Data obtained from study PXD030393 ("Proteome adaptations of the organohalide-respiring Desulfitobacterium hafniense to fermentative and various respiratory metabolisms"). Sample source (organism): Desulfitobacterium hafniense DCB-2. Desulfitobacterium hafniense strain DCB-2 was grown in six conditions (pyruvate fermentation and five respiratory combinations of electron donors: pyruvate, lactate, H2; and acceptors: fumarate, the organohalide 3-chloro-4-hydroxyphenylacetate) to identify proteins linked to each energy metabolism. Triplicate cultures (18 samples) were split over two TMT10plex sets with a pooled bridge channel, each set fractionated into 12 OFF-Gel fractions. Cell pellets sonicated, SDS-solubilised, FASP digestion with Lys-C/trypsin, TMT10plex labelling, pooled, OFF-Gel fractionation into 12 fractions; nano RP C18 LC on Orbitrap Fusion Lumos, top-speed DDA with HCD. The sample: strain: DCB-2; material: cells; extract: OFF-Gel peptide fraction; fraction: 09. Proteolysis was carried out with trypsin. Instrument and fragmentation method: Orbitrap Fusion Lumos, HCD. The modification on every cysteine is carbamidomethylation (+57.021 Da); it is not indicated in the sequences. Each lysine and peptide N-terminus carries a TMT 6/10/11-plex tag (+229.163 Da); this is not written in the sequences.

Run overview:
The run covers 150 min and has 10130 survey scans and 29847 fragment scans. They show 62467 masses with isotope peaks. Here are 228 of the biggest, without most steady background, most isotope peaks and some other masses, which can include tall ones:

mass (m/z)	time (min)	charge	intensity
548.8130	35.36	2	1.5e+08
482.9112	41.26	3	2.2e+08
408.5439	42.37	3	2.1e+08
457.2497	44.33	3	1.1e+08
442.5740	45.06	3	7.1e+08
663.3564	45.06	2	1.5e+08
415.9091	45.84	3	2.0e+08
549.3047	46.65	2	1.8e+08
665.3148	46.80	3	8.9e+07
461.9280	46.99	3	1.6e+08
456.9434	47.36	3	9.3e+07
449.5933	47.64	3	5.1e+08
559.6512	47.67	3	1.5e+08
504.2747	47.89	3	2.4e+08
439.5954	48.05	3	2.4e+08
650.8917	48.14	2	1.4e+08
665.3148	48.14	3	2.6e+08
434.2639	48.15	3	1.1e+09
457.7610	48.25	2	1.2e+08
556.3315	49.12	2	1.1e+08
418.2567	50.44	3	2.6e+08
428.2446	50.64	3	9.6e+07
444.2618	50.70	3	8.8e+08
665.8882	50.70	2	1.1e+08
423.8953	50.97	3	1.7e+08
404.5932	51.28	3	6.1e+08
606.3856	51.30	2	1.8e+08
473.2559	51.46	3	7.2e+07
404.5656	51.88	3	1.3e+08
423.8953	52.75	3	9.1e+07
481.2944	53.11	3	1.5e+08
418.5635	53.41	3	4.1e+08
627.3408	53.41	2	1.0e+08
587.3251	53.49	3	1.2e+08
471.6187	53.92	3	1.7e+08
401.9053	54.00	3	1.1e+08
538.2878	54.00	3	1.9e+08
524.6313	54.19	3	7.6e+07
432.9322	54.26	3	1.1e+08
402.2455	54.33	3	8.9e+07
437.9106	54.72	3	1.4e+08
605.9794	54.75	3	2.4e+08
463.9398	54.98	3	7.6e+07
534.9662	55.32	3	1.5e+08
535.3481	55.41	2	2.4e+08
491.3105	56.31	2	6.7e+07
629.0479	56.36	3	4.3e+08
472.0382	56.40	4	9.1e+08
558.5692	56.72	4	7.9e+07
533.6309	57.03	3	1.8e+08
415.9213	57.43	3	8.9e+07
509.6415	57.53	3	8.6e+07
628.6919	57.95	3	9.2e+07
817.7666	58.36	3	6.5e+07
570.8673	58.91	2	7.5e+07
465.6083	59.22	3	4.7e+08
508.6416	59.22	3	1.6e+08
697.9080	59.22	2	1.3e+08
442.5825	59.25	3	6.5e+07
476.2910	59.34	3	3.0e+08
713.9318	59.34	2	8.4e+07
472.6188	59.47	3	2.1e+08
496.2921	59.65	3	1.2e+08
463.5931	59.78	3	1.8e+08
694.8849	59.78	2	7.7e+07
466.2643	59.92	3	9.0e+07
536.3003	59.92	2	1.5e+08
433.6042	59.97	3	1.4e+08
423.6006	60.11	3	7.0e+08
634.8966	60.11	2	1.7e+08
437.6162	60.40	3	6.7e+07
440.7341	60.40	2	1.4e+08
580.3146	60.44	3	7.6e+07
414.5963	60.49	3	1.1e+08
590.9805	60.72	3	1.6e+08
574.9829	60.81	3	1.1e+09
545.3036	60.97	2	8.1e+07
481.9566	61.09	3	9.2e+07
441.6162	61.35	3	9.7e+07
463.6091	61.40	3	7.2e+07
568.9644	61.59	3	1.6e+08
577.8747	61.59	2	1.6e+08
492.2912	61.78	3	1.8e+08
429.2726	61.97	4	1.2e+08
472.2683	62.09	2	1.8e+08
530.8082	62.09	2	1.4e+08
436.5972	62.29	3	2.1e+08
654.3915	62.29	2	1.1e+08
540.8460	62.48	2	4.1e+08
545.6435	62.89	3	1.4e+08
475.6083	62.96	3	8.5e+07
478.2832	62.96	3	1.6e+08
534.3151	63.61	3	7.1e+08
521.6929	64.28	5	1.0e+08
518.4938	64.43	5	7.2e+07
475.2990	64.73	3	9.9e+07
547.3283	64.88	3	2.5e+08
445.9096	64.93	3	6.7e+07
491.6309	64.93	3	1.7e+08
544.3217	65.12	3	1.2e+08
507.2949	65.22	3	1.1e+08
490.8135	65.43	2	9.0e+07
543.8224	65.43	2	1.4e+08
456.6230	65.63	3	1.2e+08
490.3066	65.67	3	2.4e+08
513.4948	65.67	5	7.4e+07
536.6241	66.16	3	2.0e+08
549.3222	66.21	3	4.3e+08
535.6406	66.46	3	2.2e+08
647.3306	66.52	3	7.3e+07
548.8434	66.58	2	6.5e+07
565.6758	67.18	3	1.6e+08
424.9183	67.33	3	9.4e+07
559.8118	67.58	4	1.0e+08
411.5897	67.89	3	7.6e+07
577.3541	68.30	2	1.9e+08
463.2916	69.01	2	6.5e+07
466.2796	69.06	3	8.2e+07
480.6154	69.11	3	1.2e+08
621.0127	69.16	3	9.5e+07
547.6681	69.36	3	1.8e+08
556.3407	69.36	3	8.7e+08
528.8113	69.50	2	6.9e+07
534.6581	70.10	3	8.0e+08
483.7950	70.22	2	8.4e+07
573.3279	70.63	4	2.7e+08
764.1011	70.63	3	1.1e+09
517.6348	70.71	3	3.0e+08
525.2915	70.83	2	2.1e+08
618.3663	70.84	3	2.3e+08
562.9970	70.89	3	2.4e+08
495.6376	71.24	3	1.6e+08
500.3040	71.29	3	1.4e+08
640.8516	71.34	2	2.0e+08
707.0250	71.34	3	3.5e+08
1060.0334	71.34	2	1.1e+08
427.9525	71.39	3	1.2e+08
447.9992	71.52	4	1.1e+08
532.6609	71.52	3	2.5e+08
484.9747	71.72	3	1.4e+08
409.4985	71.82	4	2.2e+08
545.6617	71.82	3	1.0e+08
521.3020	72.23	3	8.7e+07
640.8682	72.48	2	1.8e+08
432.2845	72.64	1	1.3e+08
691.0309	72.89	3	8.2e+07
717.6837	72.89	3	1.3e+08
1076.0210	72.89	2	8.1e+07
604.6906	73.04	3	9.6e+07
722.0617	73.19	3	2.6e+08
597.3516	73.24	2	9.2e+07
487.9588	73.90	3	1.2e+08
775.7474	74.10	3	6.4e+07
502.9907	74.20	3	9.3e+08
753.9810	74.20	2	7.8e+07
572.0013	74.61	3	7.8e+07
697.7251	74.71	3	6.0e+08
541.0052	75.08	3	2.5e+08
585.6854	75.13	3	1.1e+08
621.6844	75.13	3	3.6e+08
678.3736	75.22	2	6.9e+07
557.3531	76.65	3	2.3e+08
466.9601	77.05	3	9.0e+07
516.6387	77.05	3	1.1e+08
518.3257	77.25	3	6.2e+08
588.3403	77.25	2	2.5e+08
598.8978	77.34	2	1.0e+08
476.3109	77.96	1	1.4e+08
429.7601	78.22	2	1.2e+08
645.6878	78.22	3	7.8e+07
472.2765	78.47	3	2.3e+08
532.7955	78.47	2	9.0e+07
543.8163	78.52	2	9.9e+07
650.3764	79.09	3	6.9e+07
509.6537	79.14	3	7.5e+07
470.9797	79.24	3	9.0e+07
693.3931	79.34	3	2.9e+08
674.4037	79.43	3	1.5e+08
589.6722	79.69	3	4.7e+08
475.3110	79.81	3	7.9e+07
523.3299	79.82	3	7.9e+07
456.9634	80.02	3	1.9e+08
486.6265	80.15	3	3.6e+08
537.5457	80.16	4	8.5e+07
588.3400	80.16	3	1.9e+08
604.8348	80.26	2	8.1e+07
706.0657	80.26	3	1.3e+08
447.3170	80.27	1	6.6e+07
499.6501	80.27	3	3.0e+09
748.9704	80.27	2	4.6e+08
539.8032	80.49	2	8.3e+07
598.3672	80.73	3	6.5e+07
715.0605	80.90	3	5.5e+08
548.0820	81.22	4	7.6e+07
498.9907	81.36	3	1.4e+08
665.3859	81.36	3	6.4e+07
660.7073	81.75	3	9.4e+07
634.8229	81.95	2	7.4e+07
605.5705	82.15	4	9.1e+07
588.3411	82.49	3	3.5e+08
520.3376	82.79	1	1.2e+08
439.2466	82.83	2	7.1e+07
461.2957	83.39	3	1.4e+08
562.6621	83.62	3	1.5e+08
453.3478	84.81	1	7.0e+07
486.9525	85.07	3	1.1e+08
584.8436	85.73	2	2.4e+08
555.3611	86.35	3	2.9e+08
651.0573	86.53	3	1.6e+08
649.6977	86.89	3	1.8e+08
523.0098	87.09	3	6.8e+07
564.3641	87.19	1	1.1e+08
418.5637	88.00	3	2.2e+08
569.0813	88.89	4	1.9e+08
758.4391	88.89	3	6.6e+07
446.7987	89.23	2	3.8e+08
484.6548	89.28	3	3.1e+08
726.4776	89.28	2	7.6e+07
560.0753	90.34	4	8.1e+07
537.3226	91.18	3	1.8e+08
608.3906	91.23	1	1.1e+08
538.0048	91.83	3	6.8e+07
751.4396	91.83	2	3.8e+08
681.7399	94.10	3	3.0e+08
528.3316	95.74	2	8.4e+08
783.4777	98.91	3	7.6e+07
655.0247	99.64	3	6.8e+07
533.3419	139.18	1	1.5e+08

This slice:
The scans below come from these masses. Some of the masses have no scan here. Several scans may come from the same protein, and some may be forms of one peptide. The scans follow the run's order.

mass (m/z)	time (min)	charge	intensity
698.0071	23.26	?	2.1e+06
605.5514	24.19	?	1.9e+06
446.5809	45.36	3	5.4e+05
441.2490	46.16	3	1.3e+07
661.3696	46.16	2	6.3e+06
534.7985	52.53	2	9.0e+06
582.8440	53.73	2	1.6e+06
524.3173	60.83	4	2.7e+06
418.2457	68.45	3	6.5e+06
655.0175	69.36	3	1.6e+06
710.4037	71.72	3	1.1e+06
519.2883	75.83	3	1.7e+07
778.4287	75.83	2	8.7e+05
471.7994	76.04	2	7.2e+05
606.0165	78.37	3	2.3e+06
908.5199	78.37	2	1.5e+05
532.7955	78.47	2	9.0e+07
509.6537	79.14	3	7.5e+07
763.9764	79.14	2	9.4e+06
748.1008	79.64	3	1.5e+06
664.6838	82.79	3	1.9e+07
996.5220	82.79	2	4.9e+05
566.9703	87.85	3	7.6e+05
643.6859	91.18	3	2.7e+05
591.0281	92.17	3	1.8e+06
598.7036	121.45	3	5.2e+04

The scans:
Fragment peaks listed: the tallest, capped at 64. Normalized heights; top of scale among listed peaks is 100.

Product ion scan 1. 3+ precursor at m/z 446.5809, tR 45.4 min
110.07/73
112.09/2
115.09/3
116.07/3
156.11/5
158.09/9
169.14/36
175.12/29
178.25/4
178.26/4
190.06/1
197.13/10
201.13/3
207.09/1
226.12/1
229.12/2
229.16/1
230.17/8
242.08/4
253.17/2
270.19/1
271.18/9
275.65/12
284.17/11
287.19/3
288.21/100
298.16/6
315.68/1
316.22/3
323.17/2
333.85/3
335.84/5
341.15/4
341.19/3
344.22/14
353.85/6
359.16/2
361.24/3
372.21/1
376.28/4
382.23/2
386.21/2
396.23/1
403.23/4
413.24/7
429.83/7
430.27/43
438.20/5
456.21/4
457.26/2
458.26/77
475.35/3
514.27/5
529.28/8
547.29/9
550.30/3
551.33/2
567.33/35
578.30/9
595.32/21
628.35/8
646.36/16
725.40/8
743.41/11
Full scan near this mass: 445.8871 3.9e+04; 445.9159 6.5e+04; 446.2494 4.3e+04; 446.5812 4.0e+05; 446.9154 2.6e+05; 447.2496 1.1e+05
Labelled peaks: -
Best candidate: no peptide assigned

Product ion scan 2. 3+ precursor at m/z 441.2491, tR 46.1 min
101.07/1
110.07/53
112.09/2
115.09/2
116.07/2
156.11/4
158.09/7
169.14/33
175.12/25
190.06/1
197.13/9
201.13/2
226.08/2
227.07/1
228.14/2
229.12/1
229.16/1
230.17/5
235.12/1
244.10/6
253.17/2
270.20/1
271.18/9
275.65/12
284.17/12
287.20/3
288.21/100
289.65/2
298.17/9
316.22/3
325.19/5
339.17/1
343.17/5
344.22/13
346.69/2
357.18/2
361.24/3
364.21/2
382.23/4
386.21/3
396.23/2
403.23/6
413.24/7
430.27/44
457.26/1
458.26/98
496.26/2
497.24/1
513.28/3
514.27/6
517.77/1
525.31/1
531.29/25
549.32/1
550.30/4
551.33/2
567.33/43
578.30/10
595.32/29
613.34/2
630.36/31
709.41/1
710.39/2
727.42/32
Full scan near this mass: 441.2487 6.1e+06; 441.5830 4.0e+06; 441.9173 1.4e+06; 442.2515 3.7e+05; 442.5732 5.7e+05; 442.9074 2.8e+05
Labelled peaks:
  175.12 y1+
  288.21 y2+
  403.23 y3+
  531.29 y4+
  630.36 y5+
  727.42 y6+
  364.21 y6++
  287.20 b1+
  344.22 b2+
  458.26 b3+
  595.32 b4+
  298.17 b4++
  346.69 b5++
  396.23 b6++
  517.77 b8++
  158.09 y1-NH3+
  270.20 y2-H2O+
  271.18 y2-NH3+
  386.21 y3-NH3+
  513.28 y4-H2O+
  514.27 y4-NH3+
  613.34 y5-NH3+
  709.41 y6-H2O+
  710.39 y6-NH3+
  578.30 b4-NH3+
  289.65 b4-NH3++
  316.22 a2+
  430.27 a3+
  567.33 a4+
  169.14 int. PV-CO
  197.13 int. PV
  201.13 int. DL-CO
  228.14 int. VQ
  229.12 int. DL
  235.12 int. HP
  244.10 int. QD
  325.19 int. PVQ
  343.17 int. VQD
  357.18 int. QDL
  101.07 imm Q
  110.07 imm H
  112.09 imm R-NH3
  230.17 tag ion
Best candidate: GGNHPVQDLR, 0.99
From: Carbamoyl phosphate synthase small chain (carA, B8FT11)

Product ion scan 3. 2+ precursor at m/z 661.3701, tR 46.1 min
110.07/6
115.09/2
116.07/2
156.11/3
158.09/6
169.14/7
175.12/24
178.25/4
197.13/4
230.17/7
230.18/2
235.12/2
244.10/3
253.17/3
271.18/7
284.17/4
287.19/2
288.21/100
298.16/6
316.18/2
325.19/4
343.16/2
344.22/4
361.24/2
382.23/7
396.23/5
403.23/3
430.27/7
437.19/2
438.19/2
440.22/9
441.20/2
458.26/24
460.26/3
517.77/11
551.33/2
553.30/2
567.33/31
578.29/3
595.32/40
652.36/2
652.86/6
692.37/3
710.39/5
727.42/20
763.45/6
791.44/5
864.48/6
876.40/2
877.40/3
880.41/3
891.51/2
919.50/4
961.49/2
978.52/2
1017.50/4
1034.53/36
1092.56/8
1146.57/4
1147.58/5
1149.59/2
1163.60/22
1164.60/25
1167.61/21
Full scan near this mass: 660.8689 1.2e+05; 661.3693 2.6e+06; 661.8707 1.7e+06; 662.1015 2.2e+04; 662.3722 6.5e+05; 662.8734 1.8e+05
Same neutral mass as scan 2, at another charge and at about the same time. Shared peaks include that scan's b3+, b4+, b6++, b8++, y1+, y2+, y3+ and y6+.
Labelled peaks:
  175.12 y1+
  288.21 y2+
  403.23 y3+
  727.42 y6+
  864.48 y7+
  978.52 y8+
  287.19 b1+
  344.22 b2+
  458.26 b3+
  595.32 b4+
  692.37 b5+
  791.44 b6+
  396.23 b6++
  919.50 b7+
  460.26 b7++
  1034.53 b8+
  517.77 b8++
  158.09 y1-NH3+
  271.18 y2-NH3+
  710.39 y6-NH3+
  961.49 y8-NH3+
  578.29 b4-NH3+
  1017.50 b8-NH3+
  430.27 a3+
  567.33 a4+
  763.45 a6+
  891.51 a7+
  652.36 precursor-H2O++
  652.86 precursor-NH3++
  169.14 int. PV-CO
  197.13 int. PV
  235.12 int. HP
  244.10 int. QD
  325.19 int. PVQ
  343.16 int. VQD
  440.22 int. PVQD
  553.30 int. PVQDL
  110.07 imm H
  230.17 tag ion
Best candidate: GGNHPVQDLR, 0.99
From: Carbamoyl phosphate synthase small chain (carA, B8FT11)

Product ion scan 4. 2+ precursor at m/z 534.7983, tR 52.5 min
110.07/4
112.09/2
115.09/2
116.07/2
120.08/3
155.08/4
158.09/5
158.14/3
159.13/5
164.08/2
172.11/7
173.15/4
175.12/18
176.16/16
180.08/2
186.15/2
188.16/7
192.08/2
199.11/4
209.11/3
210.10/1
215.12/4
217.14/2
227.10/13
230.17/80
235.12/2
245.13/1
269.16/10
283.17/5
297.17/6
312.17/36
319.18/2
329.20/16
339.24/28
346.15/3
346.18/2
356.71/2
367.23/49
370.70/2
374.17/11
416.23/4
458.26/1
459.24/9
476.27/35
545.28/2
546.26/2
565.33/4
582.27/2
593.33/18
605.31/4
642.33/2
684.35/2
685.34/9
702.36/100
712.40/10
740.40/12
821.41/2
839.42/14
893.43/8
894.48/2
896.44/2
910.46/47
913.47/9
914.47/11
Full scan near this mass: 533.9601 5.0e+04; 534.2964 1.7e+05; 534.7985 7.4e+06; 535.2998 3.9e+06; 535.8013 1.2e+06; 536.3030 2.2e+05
Labelled peaks:
  175.12 y1+
  329.20 y3+
  476.27 y4+
  605.31 y5+
  702.36 y6+
  367.23 b1+
  593.33 b3+
  740.40 b4+
  370.70 b4++
  894.48 b6+
  158.09 y1-NH3+
  215.12 y2-NH3+
  312.17 y3-NH3+
  458.26 y4-H2O+
  459.24 y4-NH3+
  684.35 y6-H2O+
  685.34 y6-NH3+
  339.24 a1+
  565.33 a3+
  712.40 a4+
  155.08 int. PG
  199.11 int. PE-CO
  217.14 int. FP-CO
  227.10 int. PE
  245.13 int. FP
  374.17 int. PEF
  110.07 imm H
  112.09 imm R-NH3
  120.08 imm F
  230.17 tag ion
Best candidate: HPEFPGR, 0.99
From: Nitrilase/cyanide hydratase and apolipoprotein N-acyltransferase (Dhaf_0304, B8G0V2)

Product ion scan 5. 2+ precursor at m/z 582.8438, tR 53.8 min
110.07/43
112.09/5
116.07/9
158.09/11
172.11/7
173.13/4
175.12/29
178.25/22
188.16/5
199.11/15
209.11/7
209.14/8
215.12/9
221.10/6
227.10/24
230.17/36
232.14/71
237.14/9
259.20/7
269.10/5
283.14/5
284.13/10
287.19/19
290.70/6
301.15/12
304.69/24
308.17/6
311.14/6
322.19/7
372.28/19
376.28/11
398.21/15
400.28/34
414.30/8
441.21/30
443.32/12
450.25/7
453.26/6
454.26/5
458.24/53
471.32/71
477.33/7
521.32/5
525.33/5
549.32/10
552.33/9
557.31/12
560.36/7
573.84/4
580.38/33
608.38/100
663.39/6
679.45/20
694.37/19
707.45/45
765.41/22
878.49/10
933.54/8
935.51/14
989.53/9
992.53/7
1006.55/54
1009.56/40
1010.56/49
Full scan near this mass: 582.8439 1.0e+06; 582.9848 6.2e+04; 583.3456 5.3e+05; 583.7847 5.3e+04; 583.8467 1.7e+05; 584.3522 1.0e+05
Labelled peaks:
  175.12 y1+
  232.14 y2+
  458.24 y4+
  557.31 y5+
  694.37 y6+
  765.41 y7+
  878.49 y8+
  287.19 b1+
  400.28 b2+
  471.32 b3+
  608.38 b4+
  304.69 b4++
  707.45 b5+
  933.54 b7+
  158.09 y1-NH3+
  215.12 y2-NH3+
  441.21 y4-NH3+
  259.20 a1+
  372.28 a2+
  443.32 a3+
  580.38 a4+
  679.45 a5+
  573.84 precursor-H2O++
  199.11 int. PE-CO
  209.11 int. AH
  209.14 int. HV-CO
  227.10 int. PE
  237.14 int. HV
  284.13 int. PEG
  308.17 int. AHV
  322.19 int. LAH
  110.07 imm H
  112.09 imm R-NH3
  230.17 tag ion
Best candidate: GLAHVPEGR, 0.99
From: ABC transporter related (Dhaf_4922, B8G0I0)

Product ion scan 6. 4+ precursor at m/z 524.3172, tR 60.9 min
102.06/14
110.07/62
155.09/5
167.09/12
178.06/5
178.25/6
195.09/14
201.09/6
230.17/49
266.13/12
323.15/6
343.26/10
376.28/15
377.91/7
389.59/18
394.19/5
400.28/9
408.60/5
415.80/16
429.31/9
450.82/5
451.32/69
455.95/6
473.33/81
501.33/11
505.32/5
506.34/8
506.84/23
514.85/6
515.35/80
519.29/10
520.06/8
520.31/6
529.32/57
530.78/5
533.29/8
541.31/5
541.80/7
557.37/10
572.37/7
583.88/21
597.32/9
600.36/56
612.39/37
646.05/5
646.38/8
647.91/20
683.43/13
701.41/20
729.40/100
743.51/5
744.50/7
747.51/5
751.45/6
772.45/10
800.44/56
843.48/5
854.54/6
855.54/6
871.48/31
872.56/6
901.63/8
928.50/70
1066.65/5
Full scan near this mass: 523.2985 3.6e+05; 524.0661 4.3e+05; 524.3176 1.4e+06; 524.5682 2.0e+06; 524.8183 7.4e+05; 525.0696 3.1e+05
Labelled peaks:
  376.28 y1+
  473.33 y2+
  415.80 y3++
  901.63 y4+
  451.32 y4++
  515.35 y5++
  583.88 y6++
  389.59 y6+++
  612.39 y7++
  408.60 y7+++
  647.91 y8++
  683.43 y9++
  455.95 y9+++
  343.26 b1+
  400.28 b2+
  529.32 b3+
  600.36 b4+
  729.40 b5+
  800.44 b6+
  871.48 b7+
  928.50 b8+
  533.29 b9++
  597.32 b10++
  541.31 b12+++
  506.84 y5-NH3++
  501.33 a3+
  572.37 a4+
  701.41 a5+
  772.45 a6+
  843.48 a7+
  520.06 precursor-NH3++++
  167.09 int. GH-CO
  195.09 int. GH
  201.09 int. EA
  266.13 int. HQ
  323.15 int. GHQ
  394.19 int. AGHQ
  429.31 int. AK
  557.37 int. QAK
  102.06 imm E
  110.07 imm H
  230.17 tag ion
  520.31 precursor-NH3++++ M+1
Best candidate: LGEAEAAGHQAKPK, 0.99
From: ABC transporter related (Dhaf_3220, B8G1I7)

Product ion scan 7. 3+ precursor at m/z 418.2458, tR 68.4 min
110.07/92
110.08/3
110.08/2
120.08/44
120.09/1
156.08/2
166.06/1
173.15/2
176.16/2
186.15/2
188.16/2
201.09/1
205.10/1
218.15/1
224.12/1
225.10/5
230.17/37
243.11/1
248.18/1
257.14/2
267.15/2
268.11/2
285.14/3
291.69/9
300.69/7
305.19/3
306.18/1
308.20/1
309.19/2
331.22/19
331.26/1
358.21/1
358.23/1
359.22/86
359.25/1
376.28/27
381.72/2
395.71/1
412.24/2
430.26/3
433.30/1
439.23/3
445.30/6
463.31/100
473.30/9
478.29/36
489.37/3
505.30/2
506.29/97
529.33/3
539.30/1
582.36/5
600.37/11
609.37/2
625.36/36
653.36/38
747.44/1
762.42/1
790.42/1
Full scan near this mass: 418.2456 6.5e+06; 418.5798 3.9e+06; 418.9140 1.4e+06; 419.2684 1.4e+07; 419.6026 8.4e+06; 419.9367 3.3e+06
Labelled peaks:
  376.28 y1+
  463.31 y2+
  412.24 y5++
  359.22 b1+
  430.26 b2+
  790.42 b5+
  395.71 b5++
  439.23 b6++
  359.25 y1-NH3+
  445.30 y2-H2O+
  331.22 a1+
  762.42 a5+
  230.17 tag ion
Best candidate: EAGRM(+15.99)SK, 0.35
From: Dimethylsulfoxide reductase, chain B (Dhaf_0289, B8G0T8), if the peptide is right

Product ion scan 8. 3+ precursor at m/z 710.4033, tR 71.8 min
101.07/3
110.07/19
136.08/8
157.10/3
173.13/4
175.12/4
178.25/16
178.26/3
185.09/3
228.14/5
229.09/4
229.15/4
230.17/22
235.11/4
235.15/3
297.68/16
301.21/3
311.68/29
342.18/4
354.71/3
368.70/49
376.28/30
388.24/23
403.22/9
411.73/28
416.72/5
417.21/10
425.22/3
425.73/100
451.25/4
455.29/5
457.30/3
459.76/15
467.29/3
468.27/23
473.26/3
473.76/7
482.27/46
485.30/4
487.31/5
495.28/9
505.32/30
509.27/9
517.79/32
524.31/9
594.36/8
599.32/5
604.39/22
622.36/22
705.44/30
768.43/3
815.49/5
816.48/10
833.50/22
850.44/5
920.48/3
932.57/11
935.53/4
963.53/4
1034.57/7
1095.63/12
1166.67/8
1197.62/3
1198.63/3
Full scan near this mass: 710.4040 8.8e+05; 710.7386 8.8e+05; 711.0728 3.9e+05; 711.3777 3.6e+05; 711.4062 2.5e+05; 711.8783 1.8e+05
Labelled peaks:
  376.28 y1+
  505.32 y2+
  604.39 y3+
  705.44 y4+
  833.50 y5+
  932.57 y6+
  1095.63 y7+
  1166.67 y8+
  301.21 b1+
  388.24 b2+
  485.30 b3+
  622.36 b4+
  311.68 b4++
  368.70 b5++
  850.44 b6+
  425.73 b6++
  963.53 b7+
  482.27 b7++
  1034.57 b8+
  517.79 b8++
  1197.62 b9+
  599.32 b9++
  487.31 y2-H2O+
  815.49 y5-H2O+
  816.48 y5-NH3+
  467.29 b3-H2O+
  416.72 b6-H2O++
  417.21 b6-NH3++
  473.26 b7-H2O++
  473.76 b7-NH3++
  509.27 b8-NH3++
  457.30 a3+
  594.36 a4+
  935.53 a7+
  157.10 int. SP-CO
  185.09 int. SP
  228.14 int. NL
  229.09 int. NN
  235.11 int. AY
  342.18 int. NNL
  101.07 imm Q
  110.07 imm H
  136.08 imm Y
  230.17 tag ion
  1198.63 b9+ M+1
Best candidate: ASPHNNLAYVQTVEK, 0.99
From: NADH-quinone oxidoreductase subunit D (nuoD, Q24UB8)

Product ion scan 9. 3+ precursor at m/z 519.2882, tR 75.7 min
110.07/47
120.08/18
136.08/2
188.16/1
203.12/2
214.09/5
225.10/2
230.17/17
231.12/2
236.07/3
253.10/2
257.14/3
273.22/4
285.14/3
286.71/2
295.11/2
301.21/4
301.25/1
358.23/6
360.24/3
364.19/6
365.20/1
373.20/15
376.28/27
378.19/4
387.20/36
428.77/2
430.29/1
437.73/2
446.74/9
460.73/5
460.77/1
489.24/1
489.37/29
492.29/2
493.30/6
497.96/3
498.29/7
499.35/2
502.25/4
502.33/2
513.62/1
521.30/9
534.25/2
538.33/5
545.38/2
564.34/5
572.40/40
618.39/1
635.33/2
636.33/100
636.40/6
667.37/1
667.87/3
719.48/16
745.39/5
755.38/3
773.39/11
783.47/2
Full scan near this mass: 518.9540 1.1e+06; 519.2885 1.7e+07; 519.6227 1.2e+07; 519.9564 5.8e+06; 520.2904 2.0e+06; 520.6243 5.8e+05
Labelled peaks:
  376.28 y1+
  489.37 y2+
  636.40 y3+
  783.47 y4+
  460.77 y5++
  301.21 b1+
  358.23 b2+
  521.30 b3+
  636.33 b4+
  773.39 b5+
  387.20 b5++
  460.73 b6++
  534.25 b7++
  572.40 y3-CH4SO+
  618.39 y3-H2O+
  719.48 y4-CH4SO+
  428.77 y5-CH4SO++
  755.38 b5-H2O+
  378.19 b5-H2O++
  273.22 a1+
  493.30 a3+
  745.39 a5+
  497.96 precursor-CH4SO+++
  225.10 int. DH-CO
  253.10 int. DH
  257.14 int. HF-CO
  285.14 int. HF
  295.11 int. FM(+15.99)
  110.07 imm H
  120.08 imm F
  136.08 imm Y
  230.17 tag ion
Best candidate: AGYDHFM(+15.99)LK, 0.99
From: Glutamine--fructose-6-phosphate aminotransferase [isomerizing] (glmS, B8FX13)

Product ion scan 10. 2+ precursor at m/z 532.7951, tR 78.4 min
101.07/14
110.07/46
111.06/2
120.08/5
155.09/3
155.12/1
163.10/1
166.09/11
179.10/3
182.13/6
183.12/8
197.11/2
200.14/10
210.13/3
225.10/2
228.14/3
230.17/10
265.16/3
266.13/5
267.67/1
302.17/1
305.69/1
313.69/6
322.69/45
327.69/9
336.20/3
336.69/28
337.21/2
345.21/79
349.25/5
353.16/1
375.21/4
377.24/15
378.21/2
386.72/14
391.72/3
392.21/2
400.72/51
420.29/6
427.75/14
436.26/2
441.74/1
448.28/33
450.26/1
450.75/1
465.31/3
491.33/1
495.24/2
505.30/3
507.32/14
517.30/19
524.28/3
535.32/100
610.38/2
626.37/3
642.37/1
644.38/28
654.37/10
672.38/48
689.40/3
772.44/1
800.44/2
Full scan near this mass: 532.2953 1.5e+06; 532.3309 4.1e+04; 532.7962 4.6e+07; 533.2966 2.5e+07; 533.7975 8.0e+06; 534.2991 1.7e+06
Labelled peaks:
  166.09 y1+
  265.16 y2+
  377.24 b1+
  448.28 b2+
  535.32 b3+
  672.38 b4+
  336.69 b4++
  800.44 b5+
  400.72 b5++
  450.26 b6++
  375.21 y3-H2O+
  517.30 b3-H2O+
  654.37 b4-H2O+
  327.69 b4-H2O++
  391.72 b5-H2O++
  392.21 b5-NH3++
  441.74 b6-NH3++
  349.25 a1+
  420.29 a2+
  507.32 a3+
  644.38 a4+
  772.44 a5+
  524.28 precursor-NH3++
  197.11 int. SH-CO
  200.14 int. QV-CO
  225.10 int. SH
  228.14 int. QV
  266.13 int. HQ
  353.16 int. SHQ
  101.07 imm Q
  110.07 imm H
  120.08 imm F
  230.17 tag ion
Best candidate: FASHQVF, 0.98
From: NADH-quinone oxidoreductase subunit D (nuoD, Q24UB8)

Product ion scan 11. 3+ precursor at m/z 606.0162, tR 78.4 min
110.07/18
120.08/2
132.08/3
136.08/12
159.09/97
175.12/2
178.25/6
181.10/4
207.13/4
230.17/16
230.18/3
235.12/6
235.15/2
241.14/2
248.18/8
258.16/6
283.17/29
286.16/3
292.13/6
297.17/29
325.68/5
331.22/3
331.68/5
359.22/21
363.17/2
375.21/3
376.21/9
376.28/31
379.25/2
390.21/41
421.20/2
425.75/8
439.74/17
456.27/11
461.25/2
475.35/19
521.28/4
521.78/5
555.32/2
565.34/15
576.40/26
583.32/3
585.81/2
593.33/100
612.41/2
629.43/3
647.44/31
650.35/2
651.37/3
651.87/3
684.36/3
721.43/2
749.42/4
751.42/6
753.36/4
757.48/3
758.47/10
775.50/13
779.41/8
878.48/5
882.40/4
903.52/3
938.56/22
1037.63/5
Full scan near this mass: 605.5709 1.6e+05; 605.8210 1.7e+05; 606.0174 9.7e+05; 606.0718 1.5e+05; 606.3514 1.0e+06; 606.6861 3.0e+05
Labelled peaks:
  376.28 y1+
  475.35 y2+
  576.40 y3+
  647.44 y4+
  775.50 y5+
  938.56 y6+
  1037.63 y7+
  359.22 b1+
  456.27 b2+
  593.33 b3+
  297.17 b3++
  779.41 b4+
  390.21 b4++
  878.48 b5+
  439.74 b5++
  521.28 b6++
  629.43 y4-H2O+
  757.48 y5-H2O+
  758.47 y5-NH3+
  379.25 y5-H2O++
  331.22 a1+
  565.34 a3+
  751.42 a4+
  207.13 int. PH-CO
  235.12 int. PH
  258.16 int. WV-CO
  286.16 int. WV
  292.13 int. YQ
  363.17 int. YQA
  421.20 int. PHW
  110.07 imm H
  136.08 imm Y
  159.09 imm W
  230.17 tag ion
  521.78 b6++ M+1
Best candidate: EPHWVYQATVK, 0.99
From: Carbamoyl phosphate synthase small chain (carA, B8FT11)

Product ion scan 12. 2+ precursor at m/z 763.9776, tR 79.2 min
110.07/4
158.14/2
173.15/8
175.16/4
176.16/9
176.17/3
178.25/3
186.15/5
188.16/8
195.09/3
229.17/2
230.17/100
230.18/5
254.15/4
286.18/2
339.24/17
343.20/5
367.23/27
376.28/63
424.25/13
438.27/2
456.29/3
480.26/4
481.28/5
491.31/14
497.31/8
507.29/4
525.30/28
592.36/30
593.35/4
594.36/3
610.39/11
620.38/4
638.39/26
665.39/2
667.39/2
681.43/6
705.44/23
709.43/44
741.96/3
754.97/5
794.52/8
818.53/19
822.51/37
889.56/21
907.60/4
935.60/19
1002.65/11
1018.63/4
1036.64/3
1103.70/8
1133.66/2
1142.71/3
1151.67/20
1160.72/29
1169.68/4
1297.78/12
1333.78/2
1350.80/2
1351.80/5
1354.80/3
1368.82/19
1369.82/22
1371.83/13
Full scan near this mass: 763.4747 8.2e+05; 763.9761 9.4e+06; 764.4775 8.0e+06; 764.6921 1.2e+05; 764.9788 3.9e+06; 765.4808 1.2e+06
Labelled peaks:
  376.28 y1+
  491.31 y2+
  592.36 y3+
  705.44 y4+
  818.53 y5+
  889.56 y6+
  1002.65 y7+
  1103.70 y8+
  1160.72 y9+
  367.23 b1+
  424.25 b2+
  525.30 b3+
  638.39 b4+
  709.43 b5+
  822.51 b6+
  935.60 b7+
  1036.64 b8+
  1151.67 b9+
  1142.71 y9-H2O+
  507.29 b3-H2O+
  620.38 b4-H2O+
  1018.63 b8-H2O+
  1133.66 b9-H2O+
  339.24 a1+
  497.31 a3+
  610.39 a4+
  681.43 a5+
  794.52 a6+
  907.60 a7+
  754.97 precursor-H2O++
  286.18 int. TLA
  343.20 int. GTLA
  110.07 imm H
  230.17 tag ion
Best candidate: HGTLALITDK, 0.99
From: Glutamine--fructose-6-phosphate aminotransferase [isomerizing] (glmS, B8FX13)

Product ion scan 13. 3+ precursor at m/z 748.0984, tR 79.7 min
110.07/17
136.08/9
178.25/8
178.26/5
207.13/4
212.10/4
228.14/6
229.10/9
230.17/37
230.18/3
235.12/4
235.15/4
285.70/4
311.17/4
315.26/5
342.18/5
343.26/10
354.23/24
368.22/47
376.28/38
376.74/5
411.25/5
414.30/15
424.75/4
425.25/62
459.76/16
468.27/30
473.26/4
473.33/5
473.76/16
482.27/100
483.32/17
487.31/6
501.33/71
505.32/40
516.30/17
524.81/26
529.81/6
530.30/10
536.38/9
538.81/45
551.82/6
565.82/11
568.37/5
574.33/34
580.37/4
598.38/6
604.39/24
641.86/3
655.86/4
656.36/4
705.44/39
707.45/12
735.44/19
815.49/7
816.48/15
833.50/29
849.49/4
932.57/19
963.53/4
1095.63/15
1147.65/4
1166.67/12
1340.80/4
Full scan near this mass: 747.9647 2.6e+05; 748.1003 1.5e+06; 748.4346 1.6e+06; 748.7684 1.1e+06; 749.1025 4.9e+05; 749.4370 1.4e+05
Against scan 8, this peptide measures about 113.09 Da heavier. Shared peaks include scan 8's y1+, y2+, y3+, y4+, y5+, y6+, y7+ and y8+. Shifted by that mass, divided by the ion's charge: scan 8's b1+ to 414.30 (b2+ here), b2+ to 501.33 (b3+ here), b3+ to 598.38 (b4+ here), b4+ to 735.44 (b5+ here), b4++ to 368.22 (b5++ here).
Labelled peaks:
  376.28 y1+
  505.32 y2+
  604.39 y3+
  705.44 y4+
  833.50 y5+
  932.57 y6+
  1095.63 y7+
  1166.67 y8+
  343.26 b1+
  414.30 b2+
  501.33 b3+
  598.38 b4+
  735.44 b5+
  368.22 b5++
  849.49 b6+
  425.25 b6++
  963.53 b7+
  482.27 b7++
  538.81 b8++
  1147.65 b9+
  574.33 b9++
  655.86 b10++
  487.31 y2-H2O+
  815.49 y5-H2O+
  816.48 y5-NH3+
  483.32 b3-H2O+
  580.37 b4-H2O+
  473.26 b7-H2O++
  473.76 b7-NH3++
  529.81 b8-H2O++
  530.30 b8-NH3++
  565.82 b9-NH3++
  315.26 a1+
  473.33 a3+
  707.45 a5+
  207.13 int. PH-CO
  228.14 int. NL
  229.10 int. NN
  235.12 int. PH
  342.18 int. NNL
  110.07 imm H
  136.08 imm Y
  230.17 tag ion
  656.36 b10++ M+1
Best candidate: LASPHNNLAYVQTVEK, 0.99
From: NADH-quinone oxidoreductase subunit D (nuoD, Q24UB8)

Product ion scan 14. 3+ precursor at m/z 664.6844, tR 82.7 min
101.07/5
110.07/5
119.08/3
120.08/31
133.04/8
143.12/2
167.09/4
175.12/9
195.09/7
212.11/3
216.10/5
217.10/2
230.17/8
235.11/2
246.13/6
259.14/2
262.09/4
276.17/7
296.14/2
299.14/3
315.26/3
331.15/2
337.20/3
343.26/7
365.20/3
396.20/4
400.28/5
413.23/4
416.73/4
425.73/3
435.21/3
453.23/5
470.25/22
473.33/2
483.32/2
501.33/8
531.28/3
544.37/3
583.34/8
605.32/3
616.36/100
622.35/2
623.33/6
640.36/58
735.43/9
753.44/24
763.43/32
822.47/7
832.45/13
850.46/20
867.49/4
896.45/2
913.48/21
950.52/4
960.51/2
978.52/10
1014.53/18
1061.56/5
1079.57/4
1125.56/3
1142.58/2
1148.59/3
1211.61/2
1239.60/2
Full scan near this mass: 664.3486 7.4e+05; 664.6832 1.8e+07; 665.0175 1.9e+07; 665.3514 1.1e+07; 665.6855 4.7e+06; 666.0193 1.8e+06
Labelled peaks:
  175.12 y1+
  276.17 y2+
  413.23 y3+
  470.25 y4+
  583.34 y5+
  640.36 y6+
  753.44 y7+
  913.48 y8+
  1014.53 y9+
  1142.58 y10+
  343.26 b1+
  400.28 b2+
  501.33 b3+
  616.36 b4+
  763.43 b5+
  850.46 b6+
  978.52 b7+
  1079.57 b8+
  1239.60 b9+
  259.14 y2-NH3+
  396.20 y3-NH3+
  453.23 y4-NH3+
  622.35 y6-H2O+
  623.33 y6-NH3+
  735.43 y7-H2O+
  896.45 y8-NH3+
  1125.56 y10-NH3+
  1211.61 y11-H2O+
  483.32 b3-H2O+
  832.45 b6-H2O+
  960.51 b7-H2O+
  1061.56 b8-H2O+
  315.26 a1+
  473.33 a3+
  822.47 a6+
  950.52 a7+
  167.09 int. GH-CO
  195.09 int. GH
  216.10 int. SQ
  217.10 int. FS-H2O
  235.11 int. FS
  262.09 int. TC
  296.14 int. GHT
  331.15 int. CIG
  365.20 int. GIGH
  101.07 imm Q
  110.07 imm H
  120.08 imm F
  133.04 imm C(cam)
  230.17 tag ion
Best candidate: LGTDFSQTCIGIGHTR, 0.99
From: Glutamine--fructose-6-phosphate aminotransferase [isomerizing] (glmS, B8FX13)

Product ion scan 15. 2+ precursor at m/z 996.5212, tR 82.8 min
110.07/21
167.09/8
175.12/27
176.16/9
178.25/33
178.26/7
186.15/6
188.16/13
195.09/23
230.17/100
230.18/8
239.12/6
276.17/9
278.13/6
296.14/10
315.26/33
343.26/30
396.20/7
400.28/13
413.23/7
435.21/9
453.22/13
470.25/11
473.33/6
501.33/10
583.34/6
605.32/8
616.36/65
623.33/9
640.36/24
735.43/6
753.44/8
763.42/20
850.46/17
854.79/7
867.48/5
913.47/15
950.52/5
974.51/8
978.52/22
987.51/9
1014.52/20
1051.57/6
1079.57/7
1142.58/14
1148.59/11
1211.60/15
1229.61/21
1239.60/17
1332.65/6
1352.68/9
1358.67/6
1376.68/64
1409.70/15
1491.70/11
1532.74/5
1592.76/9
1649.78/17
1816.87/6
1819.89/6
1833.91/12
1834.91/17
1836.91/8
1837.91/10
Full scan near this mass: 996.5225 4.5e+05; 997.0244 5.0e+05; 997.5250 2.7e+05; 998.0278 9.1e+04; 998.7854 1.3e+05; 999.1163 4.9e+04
The same neutral mass as scan 14, at another charge and at about the same time. Shared peaks include that scan's y3+, y4+, y5+, y6+, y7+, y8+, y9+ and y10+.
Labelled peaks:
  175.12 y1+
  276.17 y2+
  413.23 y3+
  470.25 y4+
  583.34 y5+
  640.36 y6+
  753.44 y7+
  913.47 y8+
  1014.52 y9+
  1142.58 y10+
  1229.61 y11+
  1376.68 y12+
  1491.70 y13+
  1592.76 y14+
  1649.78 y15+
  343.26 b1+
  400.28 b2+
  501.33 b3+
  616.36 b4+
  763.42 b5+
  850.46 b6+
  978.52 b7+
  1079.57 b8+
  1239.60 b9+
  1352.68 b10+
  1409.70 b11+
  396.20 y3-NH3+
  453.22 y4-NH3+
  623.33 y6-NH3+
  735.43 y7-H2O+
  1211.60 y11-H2O+
  1358.67 y12-H2O+
  315.26 a1+
  473.33 a3+
  950.52 a7+
  1051.57 a8+
  987.51 precursor-H2O++
  167.09 int. GH-CO
  195.09 int. GH
  239.12 int. HT
  278.13 int. GHT-H2O
  296.14 int. GHT
  110.07 imm H
  230.17 tag ion
Best candidate: LGTDFSQTCIGIGHTR, 0.99
From: Glutamine--fructose-6-phosphate aminotransferase [isomerizing] (glmS, B8FX13)

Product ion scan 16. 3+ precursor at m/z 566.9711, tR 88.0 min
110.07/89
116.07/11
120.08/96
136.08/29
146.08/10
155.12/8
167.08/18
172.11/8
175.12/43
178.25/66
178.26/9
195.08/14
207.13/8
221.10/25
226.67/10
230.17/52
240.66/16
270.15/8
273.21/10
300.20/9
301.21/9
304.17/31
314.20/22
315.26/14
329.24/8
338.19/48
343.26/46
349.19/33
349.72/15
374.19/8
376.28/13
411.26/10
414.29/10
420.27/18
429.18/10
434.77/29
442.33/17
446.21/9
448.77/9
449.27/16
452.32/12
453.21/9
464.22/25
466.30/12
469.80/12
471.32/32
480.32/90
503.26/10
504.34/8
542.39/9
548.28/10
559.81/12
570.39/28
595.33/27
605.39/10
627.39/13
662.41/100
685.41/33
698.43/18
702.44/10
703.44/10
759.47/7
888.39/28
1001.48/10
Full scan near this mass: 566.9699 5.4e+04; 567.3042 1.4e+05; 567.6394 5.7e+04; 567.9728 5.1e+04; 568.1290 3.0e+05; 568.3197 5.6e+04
Labelled peaks:
  175.12 y1+
  338.19 y2+
  453.21 y3+
  888.39 y7+
  1001.48 y8+
  343.26 b1+
  480.32 b2+
  240.66 b2++
  627.39 b3+
  314.20 b3++
  698.43 b4+
  349.72 b4++
  434.77 b6++
  315.26 a1+
  452.32 a2+
  110.07 imm H
  120.08 imm F
  136.08 imm Y
  230.17 tag ion
Best candidate: IHFAIGNYTDYR, 0.99
From: ABC transporter related (Dhaf_3220, B8G1I7)

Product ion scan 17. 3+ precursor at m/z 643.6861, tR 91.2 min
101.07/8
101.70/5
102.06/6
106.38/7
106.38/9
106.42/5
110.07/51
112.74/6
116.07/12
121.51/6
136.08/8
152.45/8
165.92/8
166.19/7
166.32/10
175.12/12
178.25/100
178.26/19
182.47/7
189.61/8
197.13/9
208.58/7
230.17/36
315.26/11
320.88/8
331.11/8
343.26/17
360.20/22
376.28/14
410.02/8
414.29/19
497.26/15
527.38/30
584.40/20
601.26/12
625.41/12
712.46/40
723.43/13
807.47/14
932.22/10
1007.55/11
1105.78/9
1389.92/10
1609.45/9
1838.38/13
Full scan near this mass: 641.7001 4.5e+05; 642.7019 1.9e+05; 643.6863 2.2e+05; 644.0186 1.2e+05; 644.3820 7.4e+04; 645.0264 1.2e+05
Labelled peaks:
  175.12 y1+
  360.20 y3+
  497.26 y4+
  723.43 y6+
  343.26 b1+
  414.29 b2+
  527.38 b3+
  584.40 b4+
  712.46 b5+
  315.26 a1+
  101.07 imm Q
  102.06 imm E
  110.07 imm H
  230.17 tag ion
Best candidate: IALGQM(+15.99)AEM(+15.99)LLHGQR, 0.99
From: TIGR01777 family protein (Dhaf_1261, B8G1A3)

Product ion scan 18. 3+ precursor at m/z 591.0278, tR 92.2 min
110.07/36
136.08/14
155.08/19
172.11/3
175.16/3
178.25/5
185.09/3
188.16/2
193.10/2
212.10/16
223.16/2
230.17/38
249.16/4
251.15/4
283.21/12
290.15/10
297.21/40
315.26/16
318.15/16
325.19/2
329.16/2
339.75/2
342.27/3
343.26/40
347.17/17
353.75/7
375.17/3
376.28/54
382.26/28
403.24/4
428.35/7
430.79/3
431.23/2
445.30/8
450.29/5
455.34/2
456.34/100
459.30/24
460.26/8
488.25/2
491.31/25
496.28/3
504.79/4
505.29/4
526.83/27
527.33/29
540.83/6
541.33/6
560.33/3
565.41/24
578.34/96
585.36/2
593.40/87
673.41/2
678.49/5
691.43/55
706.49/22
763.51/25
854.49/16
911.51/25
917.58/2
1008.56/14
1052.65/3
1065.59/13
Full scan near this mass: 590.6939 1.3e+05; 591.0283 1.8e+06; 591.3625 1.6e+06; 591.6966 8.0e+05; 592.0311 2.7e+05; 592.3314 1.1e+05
Labelled peaks:
  376.28 y1+
  491.31 y2+
  578.34 y3+
  691.43 y4+
  854.49 y5+
  911.51 y6+
  1008.56 y7+
  504.79 y7++
  1065.59 y8+
  343.26 b1+
  456.34 b2+
  593.40 b3+
  297.21 b3++
  706.49 b4+
  353.75 b4++
  763.51 b5+
  382.26 b5++
  430.79 b6++
  917.58 b7+
  459.30 b7++
  540.83 b8++
  560.33 y3-H2O+
  673.41 y4-H2O+
  450.29 b7-H2O++
  315.26 a1+
  428.35 a2+
  565.41 a3+
  678.49 a4+
  155.08 int. GP
  212.10 int. GPG
  223.16 int. LH-CO
  251.15 int. LH
  318.15 int. PGY
  325.19 int. LGPG
  375.17 int. GPGY
  431.23 int. PGYL
  110.07 imm H
  136.08 imm Y
  230.17 tag ion
  505.29 y7++ M+1
  541.33 b8++ M+1
Best candidate: ILHLGPGYLSDK, 0.99
From: ABC transporter related (Dhaf_0340, B8G1N4)

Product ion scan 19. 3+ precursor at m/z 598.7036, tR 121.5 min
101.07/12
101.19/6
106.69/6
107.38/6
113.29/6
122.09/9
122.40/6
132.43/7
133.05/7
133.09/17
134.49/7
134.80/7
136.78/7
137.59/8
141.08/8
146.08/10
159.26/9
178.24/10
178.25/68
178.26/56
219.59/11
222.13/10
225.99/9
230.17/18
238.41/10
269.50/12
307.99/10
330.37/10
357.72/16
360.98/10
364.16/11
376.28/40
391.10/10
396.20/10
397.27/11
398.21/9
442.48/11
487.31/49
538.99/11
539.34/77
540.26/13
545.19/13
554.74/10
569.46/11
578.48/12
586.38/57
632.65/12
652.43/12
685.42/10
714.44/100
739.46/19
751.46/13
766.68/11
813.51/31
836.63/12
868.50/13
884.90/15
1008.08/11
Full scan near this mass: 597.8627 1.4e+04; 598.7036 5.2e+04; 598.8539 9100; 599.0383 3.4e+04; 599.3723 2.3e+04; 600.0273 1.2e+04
Labelled peaks:
  376.28 y1+
  539.34 y2+
  652.43 y3+
  739.46 y4+
  868.50 y5+
  487.31 b3+
  586.38 b4+
  714.44 b5+
  813.51 b6+
  101.07 imm Q
  230.17 tag ion
Best candidate: ASVVQVLESIYK, 0.99
From: Basic membrane lipoprotein (Dhaf_2259, B8FSS9)

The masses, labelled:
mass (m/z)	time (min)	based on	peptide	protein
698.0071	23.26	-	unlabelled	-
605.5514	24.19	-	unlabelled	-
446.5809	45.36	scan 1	unlabelled	-
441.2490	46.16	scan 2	GGNHPVQDLR	carA
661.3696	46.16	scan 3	GGNHPVQDLR	carA
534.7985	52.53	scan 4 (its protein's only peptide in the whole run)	HPEFPGR	Nitrilase/cyanide hydratase and apolipoprotein N-acyltransferase (B8G0V2) (rests on one peptide)
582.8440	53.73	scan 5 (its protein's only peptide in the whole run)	GLAHVPEGR	ABC transporter related (B8G0I0) (rests on one peptide)
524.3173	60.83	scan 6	LGEAEAAGHQAKPK	ABC transporter related (B8G1I7)
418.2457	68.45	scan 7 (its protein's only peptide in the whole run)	EAGRM(+15.99)SK (only a guess)	Dimethylsulfoxide reductase, chain B (B8G0T8), if the peptide is right (rests on one peptide)
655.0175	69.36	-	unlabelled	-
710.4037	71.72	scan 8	ASPHNNLAYVQTVEK	nuoD
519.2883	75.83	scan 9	AGYDHFM(+15.99)LK	glmS
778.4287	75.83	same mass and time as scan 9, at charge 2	AGYDHFM(+15.99)LK	glmS
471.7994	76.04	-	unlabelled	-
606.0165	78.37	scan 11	EPHWVYQATVK	carA
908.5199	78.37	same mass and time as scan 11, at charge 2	EPHWVYQATVK	carA
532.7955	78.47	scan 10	FASHQVF	nuoD
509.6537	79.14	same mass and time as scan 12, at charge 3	HGTLALITDK	glmS
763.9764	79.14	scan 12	HGTLALITDK	glmS
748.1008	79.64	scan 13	LASPHNNLAYVQTVEK	nuoD
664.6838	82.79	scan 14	LGTDFSQTCIGIGHTR	glmS
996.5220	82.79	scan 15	LGTDFSQTCIGIGHTR	glmS
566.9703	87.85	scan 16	IHFAIGNYTDYR	ABC transporter related (B8G1I7)
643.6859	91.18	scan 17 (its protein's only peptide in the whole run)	IALGQM(+15.99)AEM(+15.99)LLHGQR	TIGR01777 family protein (B8G1A3) (rests on one peptide)
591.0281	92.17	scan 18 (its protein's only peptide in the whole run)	ILHLGPGYLSDK	ABC transporter related (B8G1N4) (rests on one peptide)
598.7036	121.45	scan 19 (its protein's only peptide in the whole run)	ASVVQVLESIYK	Basic membrane lipoprotein (B8FSS9) (rests on one peptide)

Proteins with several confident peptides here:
- Scans 2, 3 and 11: 2 peptides of Carbamoyl phosphate synthase small chain (carA, B8FT11). These scans cover residues 159-169 and 278-287 of its 367 residues.
- Scans 6 and 16: 2 peptides of ABC transporter related (Dhaf_3220, B8G1I7). These scans cover residues 517-528 and 558-571 of its 653 residues.
- Scans 8, 10 and 13: 3 peptides of NADH-quinone oxidoreductase subunit D (nuoD, Q24UB8). These scans cover residues 74-89 and 112-118 of its 370 residues.
- Scans 9, 12, 14 and 15: 3 peptides of Glutamine--fructose-6-phosphate aminotransferase [isomerizing] (glmS, B8FX13). These scans cover residues 58-73, 246-254 and 503-512 of its 607 residues.